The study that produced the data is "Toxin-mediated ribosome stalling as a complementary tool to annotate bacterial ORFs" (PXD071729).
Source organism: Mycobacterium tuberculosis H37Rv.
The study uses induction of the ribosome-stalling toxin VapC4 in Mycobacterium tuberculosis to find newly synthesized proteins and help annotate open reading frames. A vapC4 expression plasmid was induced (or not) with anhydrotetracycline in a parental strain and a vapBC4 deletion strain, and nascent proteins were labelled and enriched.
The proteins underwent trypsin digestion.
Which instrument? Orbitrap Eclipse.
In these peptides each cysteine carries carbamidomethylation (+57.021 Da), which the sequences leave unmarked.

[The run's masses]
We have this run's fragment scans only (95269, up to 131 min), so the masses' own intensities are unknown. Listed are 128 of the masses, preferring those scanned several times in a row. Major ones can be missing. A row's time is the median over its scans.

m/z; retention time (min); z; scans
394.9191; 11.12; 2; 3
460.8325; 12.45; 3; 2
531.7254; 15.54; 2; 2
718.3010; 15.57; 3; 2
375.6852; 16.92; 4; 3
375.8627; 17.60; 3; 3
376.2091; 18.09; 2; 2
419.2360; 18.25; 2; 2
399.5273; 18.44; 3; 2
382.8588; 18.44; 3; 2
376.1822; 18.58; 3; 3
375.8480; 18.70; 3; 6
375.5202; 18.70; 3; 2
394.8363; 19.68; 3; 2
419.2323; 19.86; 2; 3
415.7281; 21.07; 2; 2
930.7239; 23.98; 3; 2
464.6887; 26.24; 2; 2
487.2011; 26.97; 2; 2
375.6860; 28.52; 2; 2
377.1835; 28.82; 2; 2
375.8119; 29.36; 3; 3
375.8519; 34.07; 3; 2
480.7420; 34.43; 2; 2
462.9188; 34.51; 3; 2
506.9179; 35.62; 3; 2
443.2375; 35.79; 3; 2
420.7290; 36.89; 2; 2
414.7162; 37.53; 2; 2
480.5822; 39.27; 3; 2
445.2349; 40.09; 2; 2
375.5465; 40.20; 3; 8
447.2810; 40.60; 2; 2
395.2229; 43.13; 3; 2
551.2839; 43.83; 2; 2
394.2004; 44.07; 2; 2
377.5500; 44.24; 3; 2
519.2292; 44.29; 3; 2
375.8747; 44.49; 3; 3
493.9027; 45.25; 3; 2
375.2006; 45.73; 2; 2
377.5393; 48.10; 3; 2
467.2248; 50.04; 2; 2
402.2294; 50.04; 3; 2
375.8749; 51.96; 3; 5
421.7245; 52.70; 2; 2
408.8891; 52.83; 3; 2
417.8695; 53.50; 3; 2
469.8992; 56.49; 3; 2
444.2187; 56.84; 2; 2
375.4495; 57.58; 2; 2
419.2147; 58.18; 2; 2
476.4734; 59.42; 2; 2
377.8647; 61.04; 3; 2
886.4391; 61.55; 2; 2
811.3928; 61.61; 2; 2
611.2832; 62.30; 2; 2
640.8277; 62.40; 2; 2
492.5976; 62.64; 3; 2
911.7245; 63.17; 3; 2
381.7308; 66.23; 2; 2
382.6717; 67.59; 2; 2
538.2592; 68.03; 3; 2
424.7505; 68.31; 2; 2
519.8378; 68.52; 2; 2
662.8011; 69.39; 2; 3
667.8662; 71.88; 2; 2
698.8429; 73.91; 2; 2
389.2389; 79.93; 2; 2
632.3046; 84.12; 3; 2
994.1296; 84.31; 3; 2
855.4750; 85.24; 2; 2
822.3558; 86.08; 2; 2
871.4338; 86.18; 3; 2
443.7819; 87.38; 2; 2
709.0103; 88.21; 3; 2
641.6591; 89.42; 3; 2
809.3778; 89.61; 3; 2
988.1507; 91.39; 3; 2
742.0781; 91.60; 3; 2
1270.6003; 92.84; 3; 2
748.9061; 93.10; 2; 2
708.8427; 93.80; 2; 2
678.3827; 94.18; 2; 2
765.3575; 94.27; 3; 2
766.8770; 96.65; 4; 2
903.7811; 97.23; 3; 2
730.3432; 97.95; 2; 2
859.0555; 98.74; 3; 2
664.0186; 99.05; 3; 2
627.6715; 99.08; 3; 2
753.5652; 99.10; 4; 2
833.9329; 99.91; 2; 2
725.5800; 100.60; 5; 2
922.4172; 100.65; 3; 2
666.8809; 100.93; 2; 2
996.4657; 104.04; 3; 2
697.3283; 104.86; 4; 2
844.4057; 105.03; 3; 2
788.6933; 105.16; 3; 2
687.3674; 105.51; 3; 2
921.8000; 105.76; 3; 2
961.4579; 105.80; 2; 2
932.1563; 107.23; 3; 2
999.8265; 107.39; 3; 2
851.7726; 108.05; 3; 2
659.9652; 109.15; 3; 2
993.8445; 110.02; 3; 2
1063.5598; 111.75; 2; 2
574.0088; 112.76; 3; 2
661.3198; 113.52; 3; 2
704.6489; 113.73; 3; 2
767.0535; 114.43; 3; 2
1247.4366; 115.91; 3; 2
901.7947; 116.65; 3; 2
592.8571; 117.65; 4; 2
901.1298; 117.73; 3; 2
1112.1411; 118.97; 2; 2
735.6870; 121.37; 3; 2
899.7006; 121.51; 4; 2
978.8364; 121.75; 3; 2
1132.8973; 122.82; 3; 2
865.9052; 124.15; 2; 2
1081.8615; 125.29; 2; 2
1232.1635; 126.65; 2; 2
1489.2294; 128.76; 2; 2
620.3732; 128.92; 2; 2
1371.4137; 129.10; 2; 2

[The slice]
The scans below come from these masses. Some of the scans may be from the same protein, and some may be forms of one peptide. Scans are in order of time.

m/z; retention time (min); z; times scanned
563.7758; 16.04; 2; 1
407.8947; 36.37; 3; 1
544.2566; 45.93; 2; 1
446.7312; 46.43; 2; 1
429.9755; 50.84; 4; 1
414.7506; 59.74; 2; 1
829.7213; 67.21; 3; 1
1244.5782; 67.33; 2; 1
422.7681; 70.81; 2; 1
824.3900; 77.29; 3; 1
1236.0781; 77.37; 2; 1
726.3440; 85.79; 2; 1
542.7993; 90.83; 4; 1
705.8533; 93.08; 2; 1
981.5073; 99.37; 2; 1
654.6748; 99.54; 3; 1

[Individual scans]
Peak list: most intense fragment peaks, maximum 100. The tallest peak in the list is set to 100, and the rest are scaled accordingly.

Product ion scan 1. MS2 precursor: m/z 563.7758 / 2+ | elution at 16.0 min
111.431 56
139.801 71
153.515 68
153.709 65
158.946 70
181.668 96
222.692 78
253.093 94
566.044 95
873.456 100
Possible peptides:
1) HDAQVAANGSR selected as M+1 [toss-up, 60%]
2) another sequence or form [toss-up, 40%]
Protein: Conserved protein (Rv1186c, O50442), if the peptide is right
Fragment ions: 873.46 is y9, 253.09 is b2

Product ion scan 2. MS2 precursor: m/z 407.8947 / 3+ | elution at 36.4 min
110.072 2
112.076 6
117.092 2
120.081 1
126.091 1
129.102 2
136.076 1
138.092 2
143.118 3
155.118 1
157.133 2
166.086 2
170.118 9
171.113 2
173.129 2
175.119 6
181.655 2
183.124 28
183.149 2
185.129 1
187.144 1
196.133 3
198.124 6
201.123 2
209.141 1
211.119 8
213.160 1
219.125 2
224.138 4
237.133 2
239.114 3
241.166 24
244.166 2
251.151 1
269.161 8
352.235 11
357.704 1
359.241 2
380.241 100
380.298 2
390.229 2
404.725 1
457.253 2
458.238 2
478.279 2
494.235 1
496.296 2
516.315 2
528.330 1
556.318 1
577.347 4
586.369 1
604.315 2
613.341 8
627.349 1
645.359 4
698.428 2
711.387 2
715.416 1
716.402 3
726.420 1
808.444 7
Possible peptides:
1) LATQPNTHALR [very likely, 90%]
Protein: Conserved protein (Rv1186c, O50442)
Fragment ions: 175.12 is y1, 359.24 is y3, 496.30 is y4, 711.39 is y6, 808.44 is y7, 404.73 is y7++, 185.13 is b2, 157.13 is a2, 110.07 is imm. H

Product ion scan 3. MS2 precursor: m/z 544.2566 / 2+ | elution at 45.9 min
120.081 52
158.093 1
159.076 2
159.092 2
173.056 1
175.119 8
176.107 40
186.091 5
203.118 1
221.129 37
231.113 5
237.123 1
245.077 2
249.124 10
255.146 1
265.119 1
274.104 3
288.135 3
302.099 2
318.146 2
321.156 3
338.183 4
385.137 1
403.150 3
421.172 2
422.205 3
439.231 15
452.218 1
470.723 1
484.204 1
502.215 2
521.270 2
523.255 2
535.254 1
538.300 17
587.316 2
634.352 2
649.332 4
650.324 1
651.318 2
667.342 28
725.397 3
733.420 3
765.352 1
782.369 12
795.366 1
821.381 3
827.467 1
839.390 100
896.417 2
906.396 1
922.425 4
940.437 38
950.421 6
Possible peptides:
1) FTGDEVTYR [near certain, 99%]
Protein: Serine/threonine-protein kinase PknD (pknD, P9WI79)
Fragment ions: 175.12 is y1, 338.18 is y2, 439.23 is y3, 538.30 is y4, 667.34 is y5, 782.37 is y6, 839.39 is y7, 940.44 is y8, 470.72 is y8++, 249.12 is b2, 421.17 is b4, 158.09 is y1-NH3, 321.16 is y2-NH3, 422.21 is y3-NH3, 521.27 is y4-NH3, 649.33 is y5-H2O, 821.38 is y7-H2O, 922.43 is y8-H2O, 231.11 is b2-H2O, 288.14 is b3-H2O, 221.13 is a2, 535.25 is parent-H2O++, 159.08 is int. TG, 173.06 is int. GD, 237.12 is int. TY-CO, 245.08 is int. DE, 265.12 is int. TY, 274.10 is int. TGD, 302.10 is int. GDE, 403.15 is int. TGDE, 120.08 is imm. F

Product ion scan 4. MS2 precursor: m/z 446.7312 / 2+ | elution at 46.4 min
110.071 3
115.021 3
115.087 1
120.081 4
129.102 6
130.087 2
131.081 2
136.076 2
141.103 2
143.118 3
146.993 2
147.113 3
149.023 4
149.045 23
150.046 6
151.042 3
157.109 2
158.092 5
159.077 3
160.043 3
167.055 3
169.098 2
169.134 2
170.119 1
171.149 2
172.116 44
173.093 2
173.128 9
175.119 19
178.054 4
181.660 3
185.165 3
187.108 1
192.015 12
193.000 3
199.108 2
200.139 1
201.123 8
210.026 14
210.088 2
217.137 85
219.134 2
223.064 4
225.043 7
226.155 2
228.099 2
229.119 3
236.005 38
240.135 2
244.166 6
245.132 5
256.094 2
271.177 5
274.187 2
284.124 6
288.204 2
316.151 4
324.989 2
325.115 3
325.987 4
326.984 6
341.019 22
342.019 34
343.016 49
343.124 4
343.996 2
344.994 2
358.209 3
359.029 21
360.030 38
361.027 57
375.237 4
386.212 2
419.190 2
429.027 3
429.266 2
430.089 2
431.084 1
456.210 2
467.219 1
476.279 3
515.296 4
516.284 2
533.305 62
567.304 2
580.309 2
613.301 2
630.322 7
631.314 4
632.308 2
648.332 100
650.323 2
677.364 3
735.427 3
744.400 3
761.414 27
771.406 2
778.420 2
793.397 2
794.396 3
Possible peptides:
1) MIDGTSLR [near certain, 99%]
Protein: Serine/threonine-protein kinase PknD (pknD, P9WI79)
Fragment ions: 175.12 is y1, 288.20 is y2, 375.24 is y3, 476.28 is y4, 533.31 is y5, 648.33 is y6, 761.41 is y7, 245.13 is b2, 157.11 is y1-H2O, 158.09 is y1-NH3, 271.18 is y2-NH3, 358.21 is y3-NH3, 515.30 is y5-H2O, 516.28 is y5-NH3, 630.32 is y6-H2O, 217.14 is a2

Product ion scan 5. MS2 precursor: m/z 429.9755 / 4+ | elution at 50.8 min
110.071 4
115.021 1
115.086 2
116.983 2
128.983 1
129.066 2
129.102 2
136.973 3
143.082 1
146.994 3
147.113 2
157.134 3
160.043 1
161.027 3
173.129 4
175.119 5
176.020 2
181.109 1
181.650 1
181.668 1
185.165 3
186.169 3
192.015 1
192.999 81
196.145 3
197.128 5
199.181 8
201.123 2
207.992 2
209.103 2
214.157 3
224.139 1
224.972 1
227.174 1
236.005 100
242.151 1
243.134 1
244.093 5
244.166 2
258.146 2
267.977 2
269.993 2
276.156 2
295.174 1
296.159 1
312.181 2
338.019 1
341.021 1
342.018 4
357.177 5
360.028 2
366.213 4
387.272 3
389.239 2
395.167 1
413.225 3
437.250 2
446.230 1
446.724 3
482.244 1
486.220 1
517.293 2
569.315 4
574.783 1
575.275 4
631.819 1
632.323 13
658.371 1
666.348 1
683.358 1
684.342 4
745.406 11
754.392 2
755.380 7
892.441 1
Possible peptides:
1) QIAAALDAAHAN(+0.98)GVTHR [near certain, 98%]
Protein: Serine/threonine-protein kinase PknD (pknD, P9WI79)
Fragment ions: 175.12 is y1, 312.18 is y2, 413.23 is y3, 569.32 is y5, 684.34 is y6, 755.38 is y7, 892.44 is y8, 446.72 is y8++, 482.24 is y9++, 575.28 is y11++, 631.82 is y12++, 242.15 is b2, 574.78 is b12++, 276.16 is y5-H2O++, 224.14 is b2-H2O, 295.17 is b3-H2O, 296.16 is b3-NH3, 366.21 is b4-H2O, 437.25 is b5-H2O, 666.35 is b7-NH3, 214.16 is a2, 110.07 is imm. H

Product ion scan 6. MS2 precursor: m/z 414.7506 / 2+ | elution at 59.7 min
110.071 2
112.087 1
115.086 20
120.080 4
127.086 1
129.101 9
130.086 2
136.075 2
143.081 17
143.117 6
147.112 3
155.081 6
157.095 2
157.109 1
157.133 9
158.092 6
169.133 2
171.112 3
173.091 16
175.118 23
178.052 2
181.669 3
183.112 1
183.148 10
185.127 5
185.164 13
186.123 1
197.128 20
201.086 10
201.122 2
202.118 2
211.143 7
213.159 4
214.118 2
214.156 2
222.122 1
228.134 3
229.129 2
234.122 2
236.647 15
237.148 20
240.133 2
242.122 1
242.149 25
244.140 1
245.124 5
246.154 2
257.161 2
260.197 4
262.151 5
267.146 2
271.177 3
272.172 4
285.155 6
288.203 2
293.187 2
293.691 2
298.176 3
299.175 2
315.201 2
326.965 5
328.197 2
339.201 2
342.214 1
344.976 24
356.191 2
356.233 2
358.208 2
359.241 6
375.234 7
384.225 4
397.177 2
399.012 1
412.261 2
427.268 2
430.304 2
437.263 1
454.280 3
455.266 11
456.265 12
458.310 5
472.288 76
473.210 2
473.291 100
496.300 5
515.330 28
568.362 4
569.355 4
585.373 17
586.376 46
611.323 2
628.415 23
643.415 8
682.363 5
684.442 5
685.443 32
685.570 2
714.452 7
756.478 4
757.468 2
Possible peptides:
1) AELGVALR [near certain, 99%]
Protein: Conserved protein (Rv1186c, O50442)
Fragment ions: 175.12 is y1, 288.20 is y2, 359.24 is y3, 458.31 is y4, 515.33 is y5, 628.42 is y6, 201.09 is b2, 157.11 is y1-H2O, 158.09 is y1-NH3, 271.18 is y2-NH3, 342.21 is y3-NH3, 173.09 is a2, 112.09 is imm. R-NH3
Probably mixed in: AAVLPLSR [z=2] - 143.08 is b2, 242.15 is b3, 262.15 is y2, 375.23 is y3, 472.29 is y4, 585.37 is y5, 684.44 is y6

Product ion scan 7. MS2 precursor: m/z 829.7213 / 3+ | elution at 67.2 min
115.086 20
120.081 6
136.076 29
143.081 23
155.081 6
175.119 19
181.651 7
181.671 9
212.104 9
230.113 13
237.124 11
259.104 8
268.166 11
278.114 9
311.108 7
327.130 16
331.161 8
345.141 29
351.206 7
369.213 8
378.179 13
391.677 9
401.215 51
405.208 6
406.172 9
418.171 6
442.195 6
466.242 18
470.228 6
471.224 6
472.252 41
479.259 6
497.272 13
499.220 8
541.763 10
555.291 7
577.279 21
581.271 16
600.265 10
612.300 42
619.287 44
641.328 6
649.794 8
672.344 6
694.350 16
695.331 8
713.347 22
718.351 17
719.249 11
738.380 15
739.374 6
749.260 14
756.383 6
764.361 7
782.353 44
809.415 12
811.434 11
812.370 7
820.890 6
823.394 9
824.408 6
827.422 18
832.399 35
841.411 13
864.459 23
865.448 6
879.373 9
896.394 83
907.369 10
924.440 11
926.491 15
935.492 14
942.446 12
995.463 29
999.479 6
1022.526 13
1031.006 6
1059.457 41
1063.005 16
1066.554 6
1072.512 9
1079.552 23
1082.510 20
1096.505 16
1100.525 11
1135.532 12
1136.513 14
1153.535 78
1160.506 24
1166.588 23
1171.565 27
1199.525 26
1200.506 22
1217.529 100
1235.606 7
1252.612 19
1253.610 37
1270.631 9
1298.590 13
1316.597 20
Possible peptides:
1) AASDPGLTQTGTAVGTYNYM(+15.99)APER [near certain, 99%]
Protein: Serine/threonine-protein kinase PknD (pknD, P9WI79)
Fragment ions: 175.12 is y1, 401.22 is y3, 472.25 is y4, 619.29 is y5, 782.35 is y6, 391.68 is y6++, 896.39 is y7, 1059.46 is y8, 1160.51 is y9, 1217.53 is y10, 1316.60 is y11, 143.08 is b2, 230.11 is b3, 345.14 is b4, 442.20 is b5, 499.22 is b6, 612.30 is b7, 713.35 is b8, 841.41 is b9, 942.45 is b10, 999.48 is b11, 1100.53 is b12, 1171.57 is b13, 1270.63 is b14, 555.29 is y5-CH4SO, 718.35 is y6-CH4SO, 832.40 is y7-CH4SO, 879.37 is y7-NH3, 995.46 is y8-CH4SO, 1096.51 is y9-CH4SO, 1153.54 is y10-CH4SO, 1199.53 is y10-H2O, 1200.51 is y10-NH3, 600.27 is y10-H2O++, 1298.59 is y11-H2O, 649.79 is y11-H2O++, 1063.01 is y20-H2O++, 212.10 is b3-H2O, 327.13 is b4-H2O, 695.33 is b8-H2O, 823.39 is b9-H2O, 924.44 is b10-H2O, 1082.51 is b12-H2O, 1252.61 is b14-H2O, 1253.61 is b14-NH3, 115.09 is a2, 471.22 is a6, 155.08 is int. PG, 268.17 is int. PGL, 278.11 is int. YN, 311.11 is int. YM(+15.99), 331.16 is int. TQT, 369.21 is int. PGLT, 497.27 is int. PGLTQ, 136.08 is imm. Y

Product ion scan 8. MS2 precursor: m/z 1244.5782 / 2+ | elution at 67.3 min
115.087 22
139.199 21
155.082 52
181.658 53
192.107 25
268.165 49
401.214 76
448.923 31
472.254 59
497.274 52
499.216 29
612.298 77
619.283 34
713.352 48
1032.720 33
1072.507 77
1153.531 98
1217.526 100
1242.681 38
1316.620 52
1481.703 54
Possible peptides:
1) AASDPGLTQTGTAVGTYNYM(+15.99)APER selected as M+1 [very likely, 90%]
Protein: Serine/threonine-protein kinase PknD (pknD, P9WI79)
Fragment ions: 401.21 is y3, 472.25 is y4, 619.28 is y5, 1217.53 is y10, 1316.62 is y11, 499.22 is b6, 612.30 is b7, 713.35 is b8, 1481.70 is y14-CH4SO, 1153.53 is b13-H2O, 115.09 is a2, 155.08 is int. PG, 268.17 is int. PGL, 497.27 is int. PGLTQ

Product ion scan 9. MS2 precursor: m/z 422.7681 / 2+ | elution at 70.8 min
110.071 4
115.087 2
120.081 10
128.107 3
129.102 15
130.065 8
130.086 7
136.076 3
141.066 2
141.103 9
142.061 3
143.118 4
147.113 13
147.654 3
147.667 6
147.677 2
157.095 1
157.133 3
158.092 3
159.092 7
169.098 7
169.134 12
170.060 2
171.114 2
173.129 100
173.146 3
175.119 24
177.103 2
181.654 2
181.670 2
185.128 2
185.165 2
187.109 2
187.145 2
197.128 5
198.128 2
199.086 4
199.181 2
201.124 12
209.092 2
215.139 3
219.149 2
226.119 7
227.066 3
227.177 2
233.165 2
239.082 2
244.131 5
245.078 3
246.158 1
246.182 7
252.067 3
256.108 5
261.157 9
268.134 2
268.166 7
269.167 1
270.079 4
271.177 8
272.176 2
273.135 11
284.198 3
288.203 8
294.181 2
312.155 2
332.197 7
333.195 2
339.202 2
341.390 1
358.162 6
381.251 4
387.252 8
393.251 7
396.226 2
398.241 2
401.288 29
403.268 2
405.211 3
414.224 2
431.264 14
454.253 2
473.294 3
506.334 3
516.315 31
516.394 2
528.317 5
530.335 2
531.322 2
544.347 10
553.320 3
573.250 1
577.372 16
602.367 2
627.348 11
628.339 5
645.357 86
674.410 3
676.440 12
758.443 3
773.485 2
Possible peptides:
1) APVAIFVK [near certain, 99%]
Protein: Conserved protein (Rv1186c, O50442)
Fragment ions: 147.11 is y1, 246.18 is y2, 393.25 is y3, 506.33 is y4, 577.37 is y5, 676.44 is y6, 773.49 is y7, 387.25 is y7++, 169.10 is b2, 268.17 is b3, 339.20 is b4, 129.10 is y1-H2O, 130.09 is y1-NH3, 141.10 is a2, 120.08 is imm. F
Probably mixed in: SLEDIIR [z=2] - 175.12 is y1, 201.12 is b2, 288.20 is y2, 401.29 is y3, 516.32 is y4, 645.36 is y5, 758.44 is y6

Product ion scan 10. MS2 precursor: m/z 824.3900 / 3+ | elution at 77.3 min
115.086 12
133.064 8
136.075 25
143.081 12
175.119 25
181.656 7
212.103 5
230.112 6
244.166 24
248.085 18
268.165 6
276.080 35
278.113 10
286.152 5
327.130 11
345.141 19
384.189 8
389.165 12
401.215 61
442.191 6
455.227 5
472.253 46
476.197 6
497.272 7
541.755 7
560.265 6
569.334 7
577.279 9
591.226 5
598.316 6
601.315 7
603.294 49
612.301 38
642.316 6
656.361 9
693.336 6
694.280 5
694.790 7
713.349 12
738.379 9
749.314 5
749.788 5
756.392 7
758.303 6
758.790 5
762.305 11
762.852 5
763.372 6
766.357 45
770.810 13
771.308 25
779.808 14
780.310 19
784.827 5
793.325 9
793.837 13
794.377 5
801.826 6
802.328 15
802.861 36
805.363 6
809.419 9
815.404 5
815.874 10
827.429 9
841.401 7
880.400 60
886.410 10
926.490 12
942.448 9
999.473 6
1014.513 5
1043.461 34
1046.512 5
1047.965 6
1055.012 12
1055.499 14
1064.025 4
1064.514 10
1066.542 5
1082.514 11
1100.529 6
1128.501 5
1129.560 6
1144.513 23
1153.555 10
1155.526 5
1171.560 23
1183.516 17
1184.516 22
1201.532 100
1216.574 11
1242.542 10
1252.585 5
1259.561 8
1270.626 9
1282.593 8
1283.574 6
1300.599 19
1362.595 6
Relative to scan 7, this peptide measures about 15.99 Da lighter. Recurring here: that scan's b10, b11, b12, b13, b14, y1, y3 and y4. Shifted by that mass: scan 7's y5 to 603.29, y6 to 766.36, y7 to 880.40, y8 to 1043.46, y9 to 1144.51.
Possible peptides:
1) AASDPGLTQTGTAVGTYNYMAPER [near certain, 99%]
Protein: Serine/threonine-protein kinase PknD (pknD, P9WI79)
Fragment ions: 175.12 is y1, 401.22 is y3, 472.25 is y4, 603.29 is y5, 766.36 is y6, 880.40 is y7, 1043.46 is y8, 1144.51 is y9, 1201.53 is y10, 1300.60 is y11, 815.87 is y15++, 1064.03 is y20++, 143.08 is b2, 230.11 is b3, 345.14 is b4, 442.19 is b5, 612.30 is b7, 713.35 is b8, 841.40 is b9, 942.45 is b10, 999.47 is b11, 1100.53 is b12, 1171.56 is b13, 1270.63 is b14, 286.15 is y2-H2O, 384.19 is y3-NH3, 455.23 is y4-NH3, 1183.52 is y10-H2O, 1184.52 is y10-NH3, 1282.59 is y11-H2O, 1283.57 is y11-NH3, 1055.01 is y20-H2O++, 1055.50 is y20-NH3++, 212.10 is b3-H2O, 327.13 is b4-H2O, 1082.51 is b12-H2O, 1153.56 is b13-H2O, 115.09 is a2, 268.17 is int. PGL, 278.11 is int. YN, 497.27 is int. PGLTQ, 598.32 is int. PGLTQT, 136.08 is imm. Y

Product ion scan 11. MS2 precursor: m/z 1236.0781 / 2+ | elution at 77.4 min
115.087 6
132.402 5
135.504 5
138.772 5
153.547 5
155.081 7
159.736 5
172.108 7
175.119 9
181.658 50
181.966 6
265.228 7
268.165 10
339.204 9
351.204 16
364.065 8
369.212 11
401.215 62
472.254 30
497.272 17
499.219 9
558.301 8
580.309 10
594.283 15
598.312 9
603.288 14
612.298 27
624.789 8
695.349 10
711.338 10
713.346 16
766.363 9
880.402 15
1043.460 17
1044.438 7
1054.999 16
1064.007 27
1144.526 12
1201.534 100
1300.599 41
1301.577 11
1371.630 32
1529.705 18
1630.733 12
Same neutral mass as scan 10, at another charge and at about the same time. The peaks in common include that scan's y5, y6, y7, y8, y9, y10, y11 and y20++.
Possible peptides:
1) AASDPGLTQTGTAVGTYNYMAPER [near certain, 99%]
Protein: Serine/threonine-protein kinase PknD (pknD, P9WI79)
Fragment ions: 175.12 is y1, 401.22 is y3, 472.25 is y4, 603.29 is y5, 766.36 is y6, 880.40 is y7, 1043.46 is y8, 1144.53 is y9, 1201.53 is y10, 1300.60 is y11, 1371.63 is y12, 1529.71 is y14, 1630.73 is y15, 1064.01 is y20++, 499.22 is b6, 612.30 is b7, 713.35 is b8, 1055.00 is y20-H2O++, 594.28 is b7-H2O, 695.35 is b8-H2O, 115.09 is a2, 155.08 is int. PG, 268.17 is int. PGL, 369.21 is int. PGLT, 497.27 is int. PGLTQ

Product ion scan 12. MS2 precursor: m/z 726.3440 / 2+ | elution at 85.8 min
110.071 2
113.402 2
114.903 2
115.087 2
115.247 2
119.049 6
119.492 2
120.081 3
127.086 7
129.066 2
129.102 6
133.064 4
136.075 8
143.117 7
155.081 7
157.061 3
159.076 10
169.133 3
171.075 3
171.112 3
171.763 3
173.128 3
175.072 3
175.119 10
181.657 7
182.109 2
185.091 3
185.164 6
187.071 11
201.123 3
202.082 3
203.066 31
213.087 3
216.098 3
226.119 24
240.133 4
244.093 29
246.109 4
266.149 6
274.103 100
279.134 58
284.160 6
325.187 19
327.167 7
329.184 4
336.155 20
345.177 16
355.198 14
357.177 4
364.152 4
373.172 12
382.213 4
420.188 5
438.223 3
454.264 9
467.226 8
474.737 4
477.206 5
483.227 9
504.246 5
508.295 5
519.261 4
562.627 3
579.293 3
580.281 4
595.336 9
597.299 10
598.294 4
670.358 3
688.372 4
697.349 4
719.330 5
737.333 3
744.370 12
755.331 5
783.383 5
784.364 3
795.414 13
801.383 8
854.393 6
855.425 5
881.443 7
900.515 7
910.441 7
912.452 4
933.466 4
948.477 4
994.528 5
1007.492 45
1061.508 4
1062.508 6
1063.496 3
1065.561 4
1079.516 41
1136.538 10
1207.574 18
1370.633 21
Possible peptides:
1) SDAVPQVGSQFGPY [near certain, 99%]
Protein: Serine/threonine-protein kinase PknD (pknD, P9WI79)
Fragment ions: 279.13 is y2, 336.16 is y3, 483.23 is y4, 755.33 is y7, 1079.52 is y10, 203.07 is b2, 274.10 is b3, 373.17 is b4, 697.35 is b7, 1061.51 is y10-H2O, 175.07 is a2, 246.11 is a3, 345.18 is a4, 325.19 is int. VPQ, 420.19 is int. GSQF, 597.30 is int. PQVGSQ, 120.08 is imm. F, 136.08 is imm. Y

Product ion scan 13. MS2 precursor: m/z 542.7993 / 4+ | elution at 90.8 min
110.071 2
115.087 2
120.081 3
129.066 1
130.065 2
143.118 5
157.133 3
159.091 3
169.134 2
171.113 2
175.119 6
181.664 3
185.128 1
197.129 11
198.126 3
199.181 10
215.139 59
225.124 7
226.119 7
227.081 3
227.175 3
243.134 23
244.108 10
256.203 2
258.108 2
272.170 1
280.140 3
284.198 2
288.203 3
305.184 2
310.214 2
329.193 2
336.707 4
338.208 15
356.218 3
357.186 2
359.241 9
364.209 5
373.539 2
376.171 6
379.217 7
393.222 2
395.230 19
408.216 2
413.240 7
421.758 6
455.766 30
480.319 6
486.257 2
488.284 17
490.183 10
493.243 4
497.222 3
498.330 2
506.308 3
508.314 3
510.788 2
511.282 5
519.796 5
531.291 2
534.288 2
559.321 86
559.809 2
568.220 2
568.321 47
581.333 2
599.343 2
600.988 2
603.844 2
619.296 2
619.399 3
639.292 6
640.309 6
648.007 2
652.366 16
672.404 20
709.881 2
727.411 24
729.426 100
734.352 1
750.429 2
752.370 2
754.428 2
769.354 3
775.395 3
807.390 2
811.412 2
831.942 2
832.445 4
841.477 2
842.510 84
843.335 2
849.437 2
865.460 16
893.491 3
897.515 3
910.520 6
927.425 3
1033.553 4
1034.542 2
Possible peptides:
1) LIAAHLMDPAPQPSQLRPGR [near certain, 99%]
Protein: Serine/threonine-protein kinase PknD (pknD, P9WI79)
Fragment ions: 175.12 is y1, 329.19 is y3, 910.52 is y8, 455.77 is y8++, 519.80 is y9++, 568.32 is y10++, 379.22 is y10+++, 603.84 is y11++, 652.37 is y12++, 709.88 is y13++, 775.40 is y14++, 831.94 is y15++, 648.01 is y18+++, 486.26 is y18++++, 227.18 is b2, 506.31 is b5, 619.40 is b6, 750.43 is b7, 865.46 is b8, 1033.55 is b10, 893.49 is y8-NH3, 510.79 is y9-H2O++, 511.28 is y9-NH3++, 559.32 is y10-H2O++, 559.81 is y10-NH3++, 199.18 is a2, 280.14 is int. AAH, 393.22 is int. IAAH, 497.22 is int. HLMD, 110.07 is imm. H, 832.45 is y15++ iso1
Probably mixed in: EILGIAEAIR [z=2] - 243.13 is b2, 288.20 is y2, 356.22 is b3, 359.24 is y3, 413.24 is b4, 488.28 is y4, 672.40 is y6, 729.43 is y7, 842.51 is y8

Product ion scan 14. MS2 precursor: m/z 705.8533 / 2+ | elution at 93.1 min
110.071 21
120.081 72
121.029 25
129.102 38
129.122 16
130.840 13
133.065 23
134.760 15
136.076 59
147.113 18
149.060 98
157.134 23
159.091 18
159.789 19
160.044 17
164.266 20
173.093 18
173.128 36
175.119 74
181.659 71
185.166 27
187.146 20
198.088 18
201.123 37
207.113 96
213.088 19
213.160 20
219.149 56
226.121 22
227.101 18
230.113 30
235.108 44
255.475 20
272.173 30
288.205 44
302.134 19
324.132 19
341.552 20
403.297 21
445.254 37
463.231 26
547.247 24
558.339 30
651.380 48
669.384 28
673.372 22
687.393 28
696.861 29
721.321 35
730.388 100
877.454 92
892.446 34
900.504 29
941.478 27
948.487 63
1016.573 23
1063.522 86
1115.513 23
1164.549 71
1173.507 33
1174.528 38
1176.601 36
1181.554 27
Possible peptides:
1) AYLDAFGDIGAAAR [near certain, 99%]
Protein: Conserved protein (Rv1186c, O50442)
Fragment ions: 175.12 is y1, 445.25 is y5, 558.34 is y6, 673.37 is y7, 730.39 is y8, 877.45 is y9, 948.49 is y10, 1063.52 is y11, 1176.60 is y12, 235.11 is b2, 207.11 is a2, 696.86 is parent-H2O++, 120.08 is imm. F, 136.08 is imm. Y

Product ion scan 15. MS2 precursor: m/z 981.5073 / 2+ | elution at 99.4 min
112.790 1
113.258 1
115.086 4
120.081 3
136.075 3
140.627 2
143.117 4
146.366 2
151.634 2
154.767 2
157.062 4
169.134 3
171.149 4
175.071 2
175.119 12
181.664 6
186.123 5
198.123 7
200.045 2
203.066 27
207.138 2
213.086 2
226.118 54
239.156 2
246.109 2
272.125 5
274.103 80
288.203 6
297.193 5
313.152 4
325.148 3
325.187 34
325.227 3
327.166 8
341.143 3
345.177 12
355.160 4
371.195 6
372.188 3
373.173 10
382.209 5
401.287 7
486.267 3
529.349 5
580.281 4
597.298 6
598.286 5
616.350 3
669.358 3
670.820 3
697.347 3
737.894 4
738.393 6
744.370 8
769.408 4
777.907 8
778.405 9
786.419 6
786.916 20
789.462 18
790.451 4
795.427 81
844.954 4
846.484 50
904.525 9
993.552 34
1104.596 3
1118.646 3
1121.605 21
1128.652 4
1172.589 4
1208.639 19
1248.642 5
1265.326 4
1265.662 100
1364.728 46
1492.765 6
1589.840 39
Against scan 12, this peptide measures about 510.33 Da heavier. Recurring here: scan 12's b2, b3, b4 and b7. Moved by the same mass: that scan's y2 to 789.46 (y6 here), y3 to 846.48 (y7 here), y4 to 993.55 (y8 here), y7 to 1265.66 (y11 here), y10 to 1589.84 (y14 here).
Possible peptides:
1) SDAVPQVGSQFGPYQLLR [near certain, 99%]
Protein: Serine/threonine-protein kinase PknD (pknD, P9WI79)
Fragment ions: 175.12 is y1, 288.20 is y2, 401.29 is y3, 529.35 is y4, 789.46 is y6, 846.48 is y7, 993.55 is y8, 1121.61 is y9, 1208.64 is y10, 1265.66 is y11, 1364.73 is y12, 1589.84 is y14, 795.43 is y14++, 844.95 is y15++, 203.07 is b2, 274.10 is b3, 373.17 is b4, 598.29 is b6, 697.35 is b7, 1104.60 is y9-NH3, 1248.64 is y11-NH3, 737.89 is y13-H2O++, 738.39 is y13-NH3++, 786.42 is y14-H2O++, 786.92 is y14-NH3++, 355.16 is b4-H2O, 175.07 is a2, 246.11 is a3, 345.18 is a4, 669.36 is a7, 198.12 is int. PQ-CO, 226.12 is int. PQ, 325.19 is int. VPQ, 372.19 is int. QVGS, 382.21 is int. PQVG, 597.30 is int. PQVGSQ, 120.08 is imm. F, 136.08 is imm. Y

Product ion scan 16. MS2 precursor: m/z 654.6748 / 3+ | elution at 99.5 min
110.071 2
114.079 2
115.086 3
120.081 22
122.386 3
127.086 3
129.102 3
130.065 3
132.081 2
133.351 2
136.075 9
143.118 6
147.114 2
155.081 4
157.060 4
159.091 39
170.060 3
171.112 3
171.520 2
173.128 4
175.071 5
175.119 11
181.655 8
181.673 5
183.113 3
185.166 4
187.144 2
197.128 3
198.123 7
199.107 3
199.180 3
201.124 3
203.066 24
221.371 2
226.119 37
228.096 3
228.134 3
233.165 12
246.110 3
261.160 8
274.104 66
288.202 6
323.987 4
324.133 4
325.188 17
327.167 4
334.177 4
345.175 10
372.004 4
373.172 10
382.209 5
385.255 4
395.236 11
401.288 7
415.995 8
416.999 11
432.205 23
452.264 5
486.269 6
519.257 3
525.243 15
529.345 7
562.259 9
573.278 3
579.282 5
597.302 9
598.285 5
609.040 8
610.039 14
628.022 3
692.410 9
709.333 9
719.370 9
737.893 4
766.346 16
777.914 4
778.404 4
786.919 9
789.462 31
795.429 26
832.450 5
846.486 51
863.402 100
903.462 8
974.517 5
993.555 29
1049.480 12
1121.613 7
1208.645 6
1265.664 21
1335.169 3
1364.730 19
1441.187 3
Same neutral mass as scan 15, at another charge and at about the same time. Recurring here: scan 15's y6, y7, y8, y9, y10, y11, y12 and y14++.
Possible peptides:
1) SDAVPQVGSQFGPYQLLR [near certain, 99%]
Protein: Serine/threonine-protein kinase PknD (pknD, P9WI79)
Fragment ions: 175.12 is y1, 288.20 is y2, 401.29 is y3, 529.35 is y4, 692.41 is y5, 789.46 is y6, 395.24 is y6++, 846.49 is y7, 993.56 is y8, 1121.61 is y9, 1208.65 is y10, 1265.66 is y11, 1364.73 is y12, 795.43 is y14++, 203.07 is b2, 274.10 is b3, 373.17 is b4, 598.29 is b6, 737.89 is y13-H2O++, 786.92 is y14-NH3++, 175.07 is a2, 246.11 is a3, 345.18 is a4, 127.09 is int. GP-CO, 143.12 is int. AV-CO, 155.08 is int. GP, 171.11 is int. AV, 197.13 is int. VP, 198.12 is int. PQ-CO, 226.12 is int. PQ, 228.13 is int. QV, 325.19 is int. VPQ, 382.21 is int. PQVG, 597.30 is int. PQVGSQ, 120.08 is imm. F, 136.08 is imm. Y
Probably mixed in: FLWPGFGENSR [z=2] - 261.16 is b2, 562.26 is y5, 766.35 is y7, 863.40 is y8, 1049.48 is y9

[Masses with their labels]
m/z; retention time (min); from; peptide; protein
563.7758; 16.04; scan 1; HDAQVAANGSR selected as M+1 (uncertain); Conserved protein (O50442), if the peptide is right
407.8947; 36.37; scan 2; LATQPNTHALR; Conserved protein (O50442)
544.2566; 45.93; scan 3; FTGDEVTYR; pknD
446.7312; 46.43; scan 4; MIDGTSLR; pknD
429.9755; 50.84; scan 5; QIAAALDAAHAN(+0.98)GVTHR; pknD
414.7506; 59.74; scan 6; AELGVALR; Conserved protein (O50442)
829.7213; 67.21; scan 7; AASDPGLTQTGTAVGTYNYM(+15.99)APER; pknD
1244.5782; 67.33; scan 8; AASDPGLTQTGTAVGTYNYM(+15.99)APER selected as M+1; pknD
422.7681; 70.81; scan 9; APVAIFVK; Conserved protein (O50442)
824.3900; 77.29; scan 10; AASDPGLTQTGTAVGTYNYMAPER; pknD
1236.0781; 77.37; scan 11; AASDPGLTQTGTAVGTYNYMAPER; pknD
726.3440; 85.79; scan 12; SDAVPQVGSQFGPY; pknD
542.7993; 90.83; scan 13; LIAAHLMDPAPQPSQLRPGR; pknD
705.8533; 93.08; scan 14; AYLDAFGDIGAAAR; Conserved protein (O50442)
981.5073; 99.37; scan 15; SDAVPQVGSQFGPYQLLR; pknD
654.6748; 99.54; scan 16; SDAVPQVGSQFGPYQLLR; pknD

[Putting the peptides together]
- Scans 2, 6, 9 and 14: 4 peptides of Conserved protein (Rv1186c, O50442). These scans cover residues 80-87, 278-288, 392-399 and 481-494 of its 538 residues. Scan 1 may belong here too.
- Scans 3, 4, 5, 7, 8, 10, 11, 12, 13, 15 and 16: 7 peptides of Serine/threonine-protein kinase PknD (pknD, P9WI79). These scans cover residues 2-19, 94-101, 121-137, 162-194 and 222-241 of its 664 residues.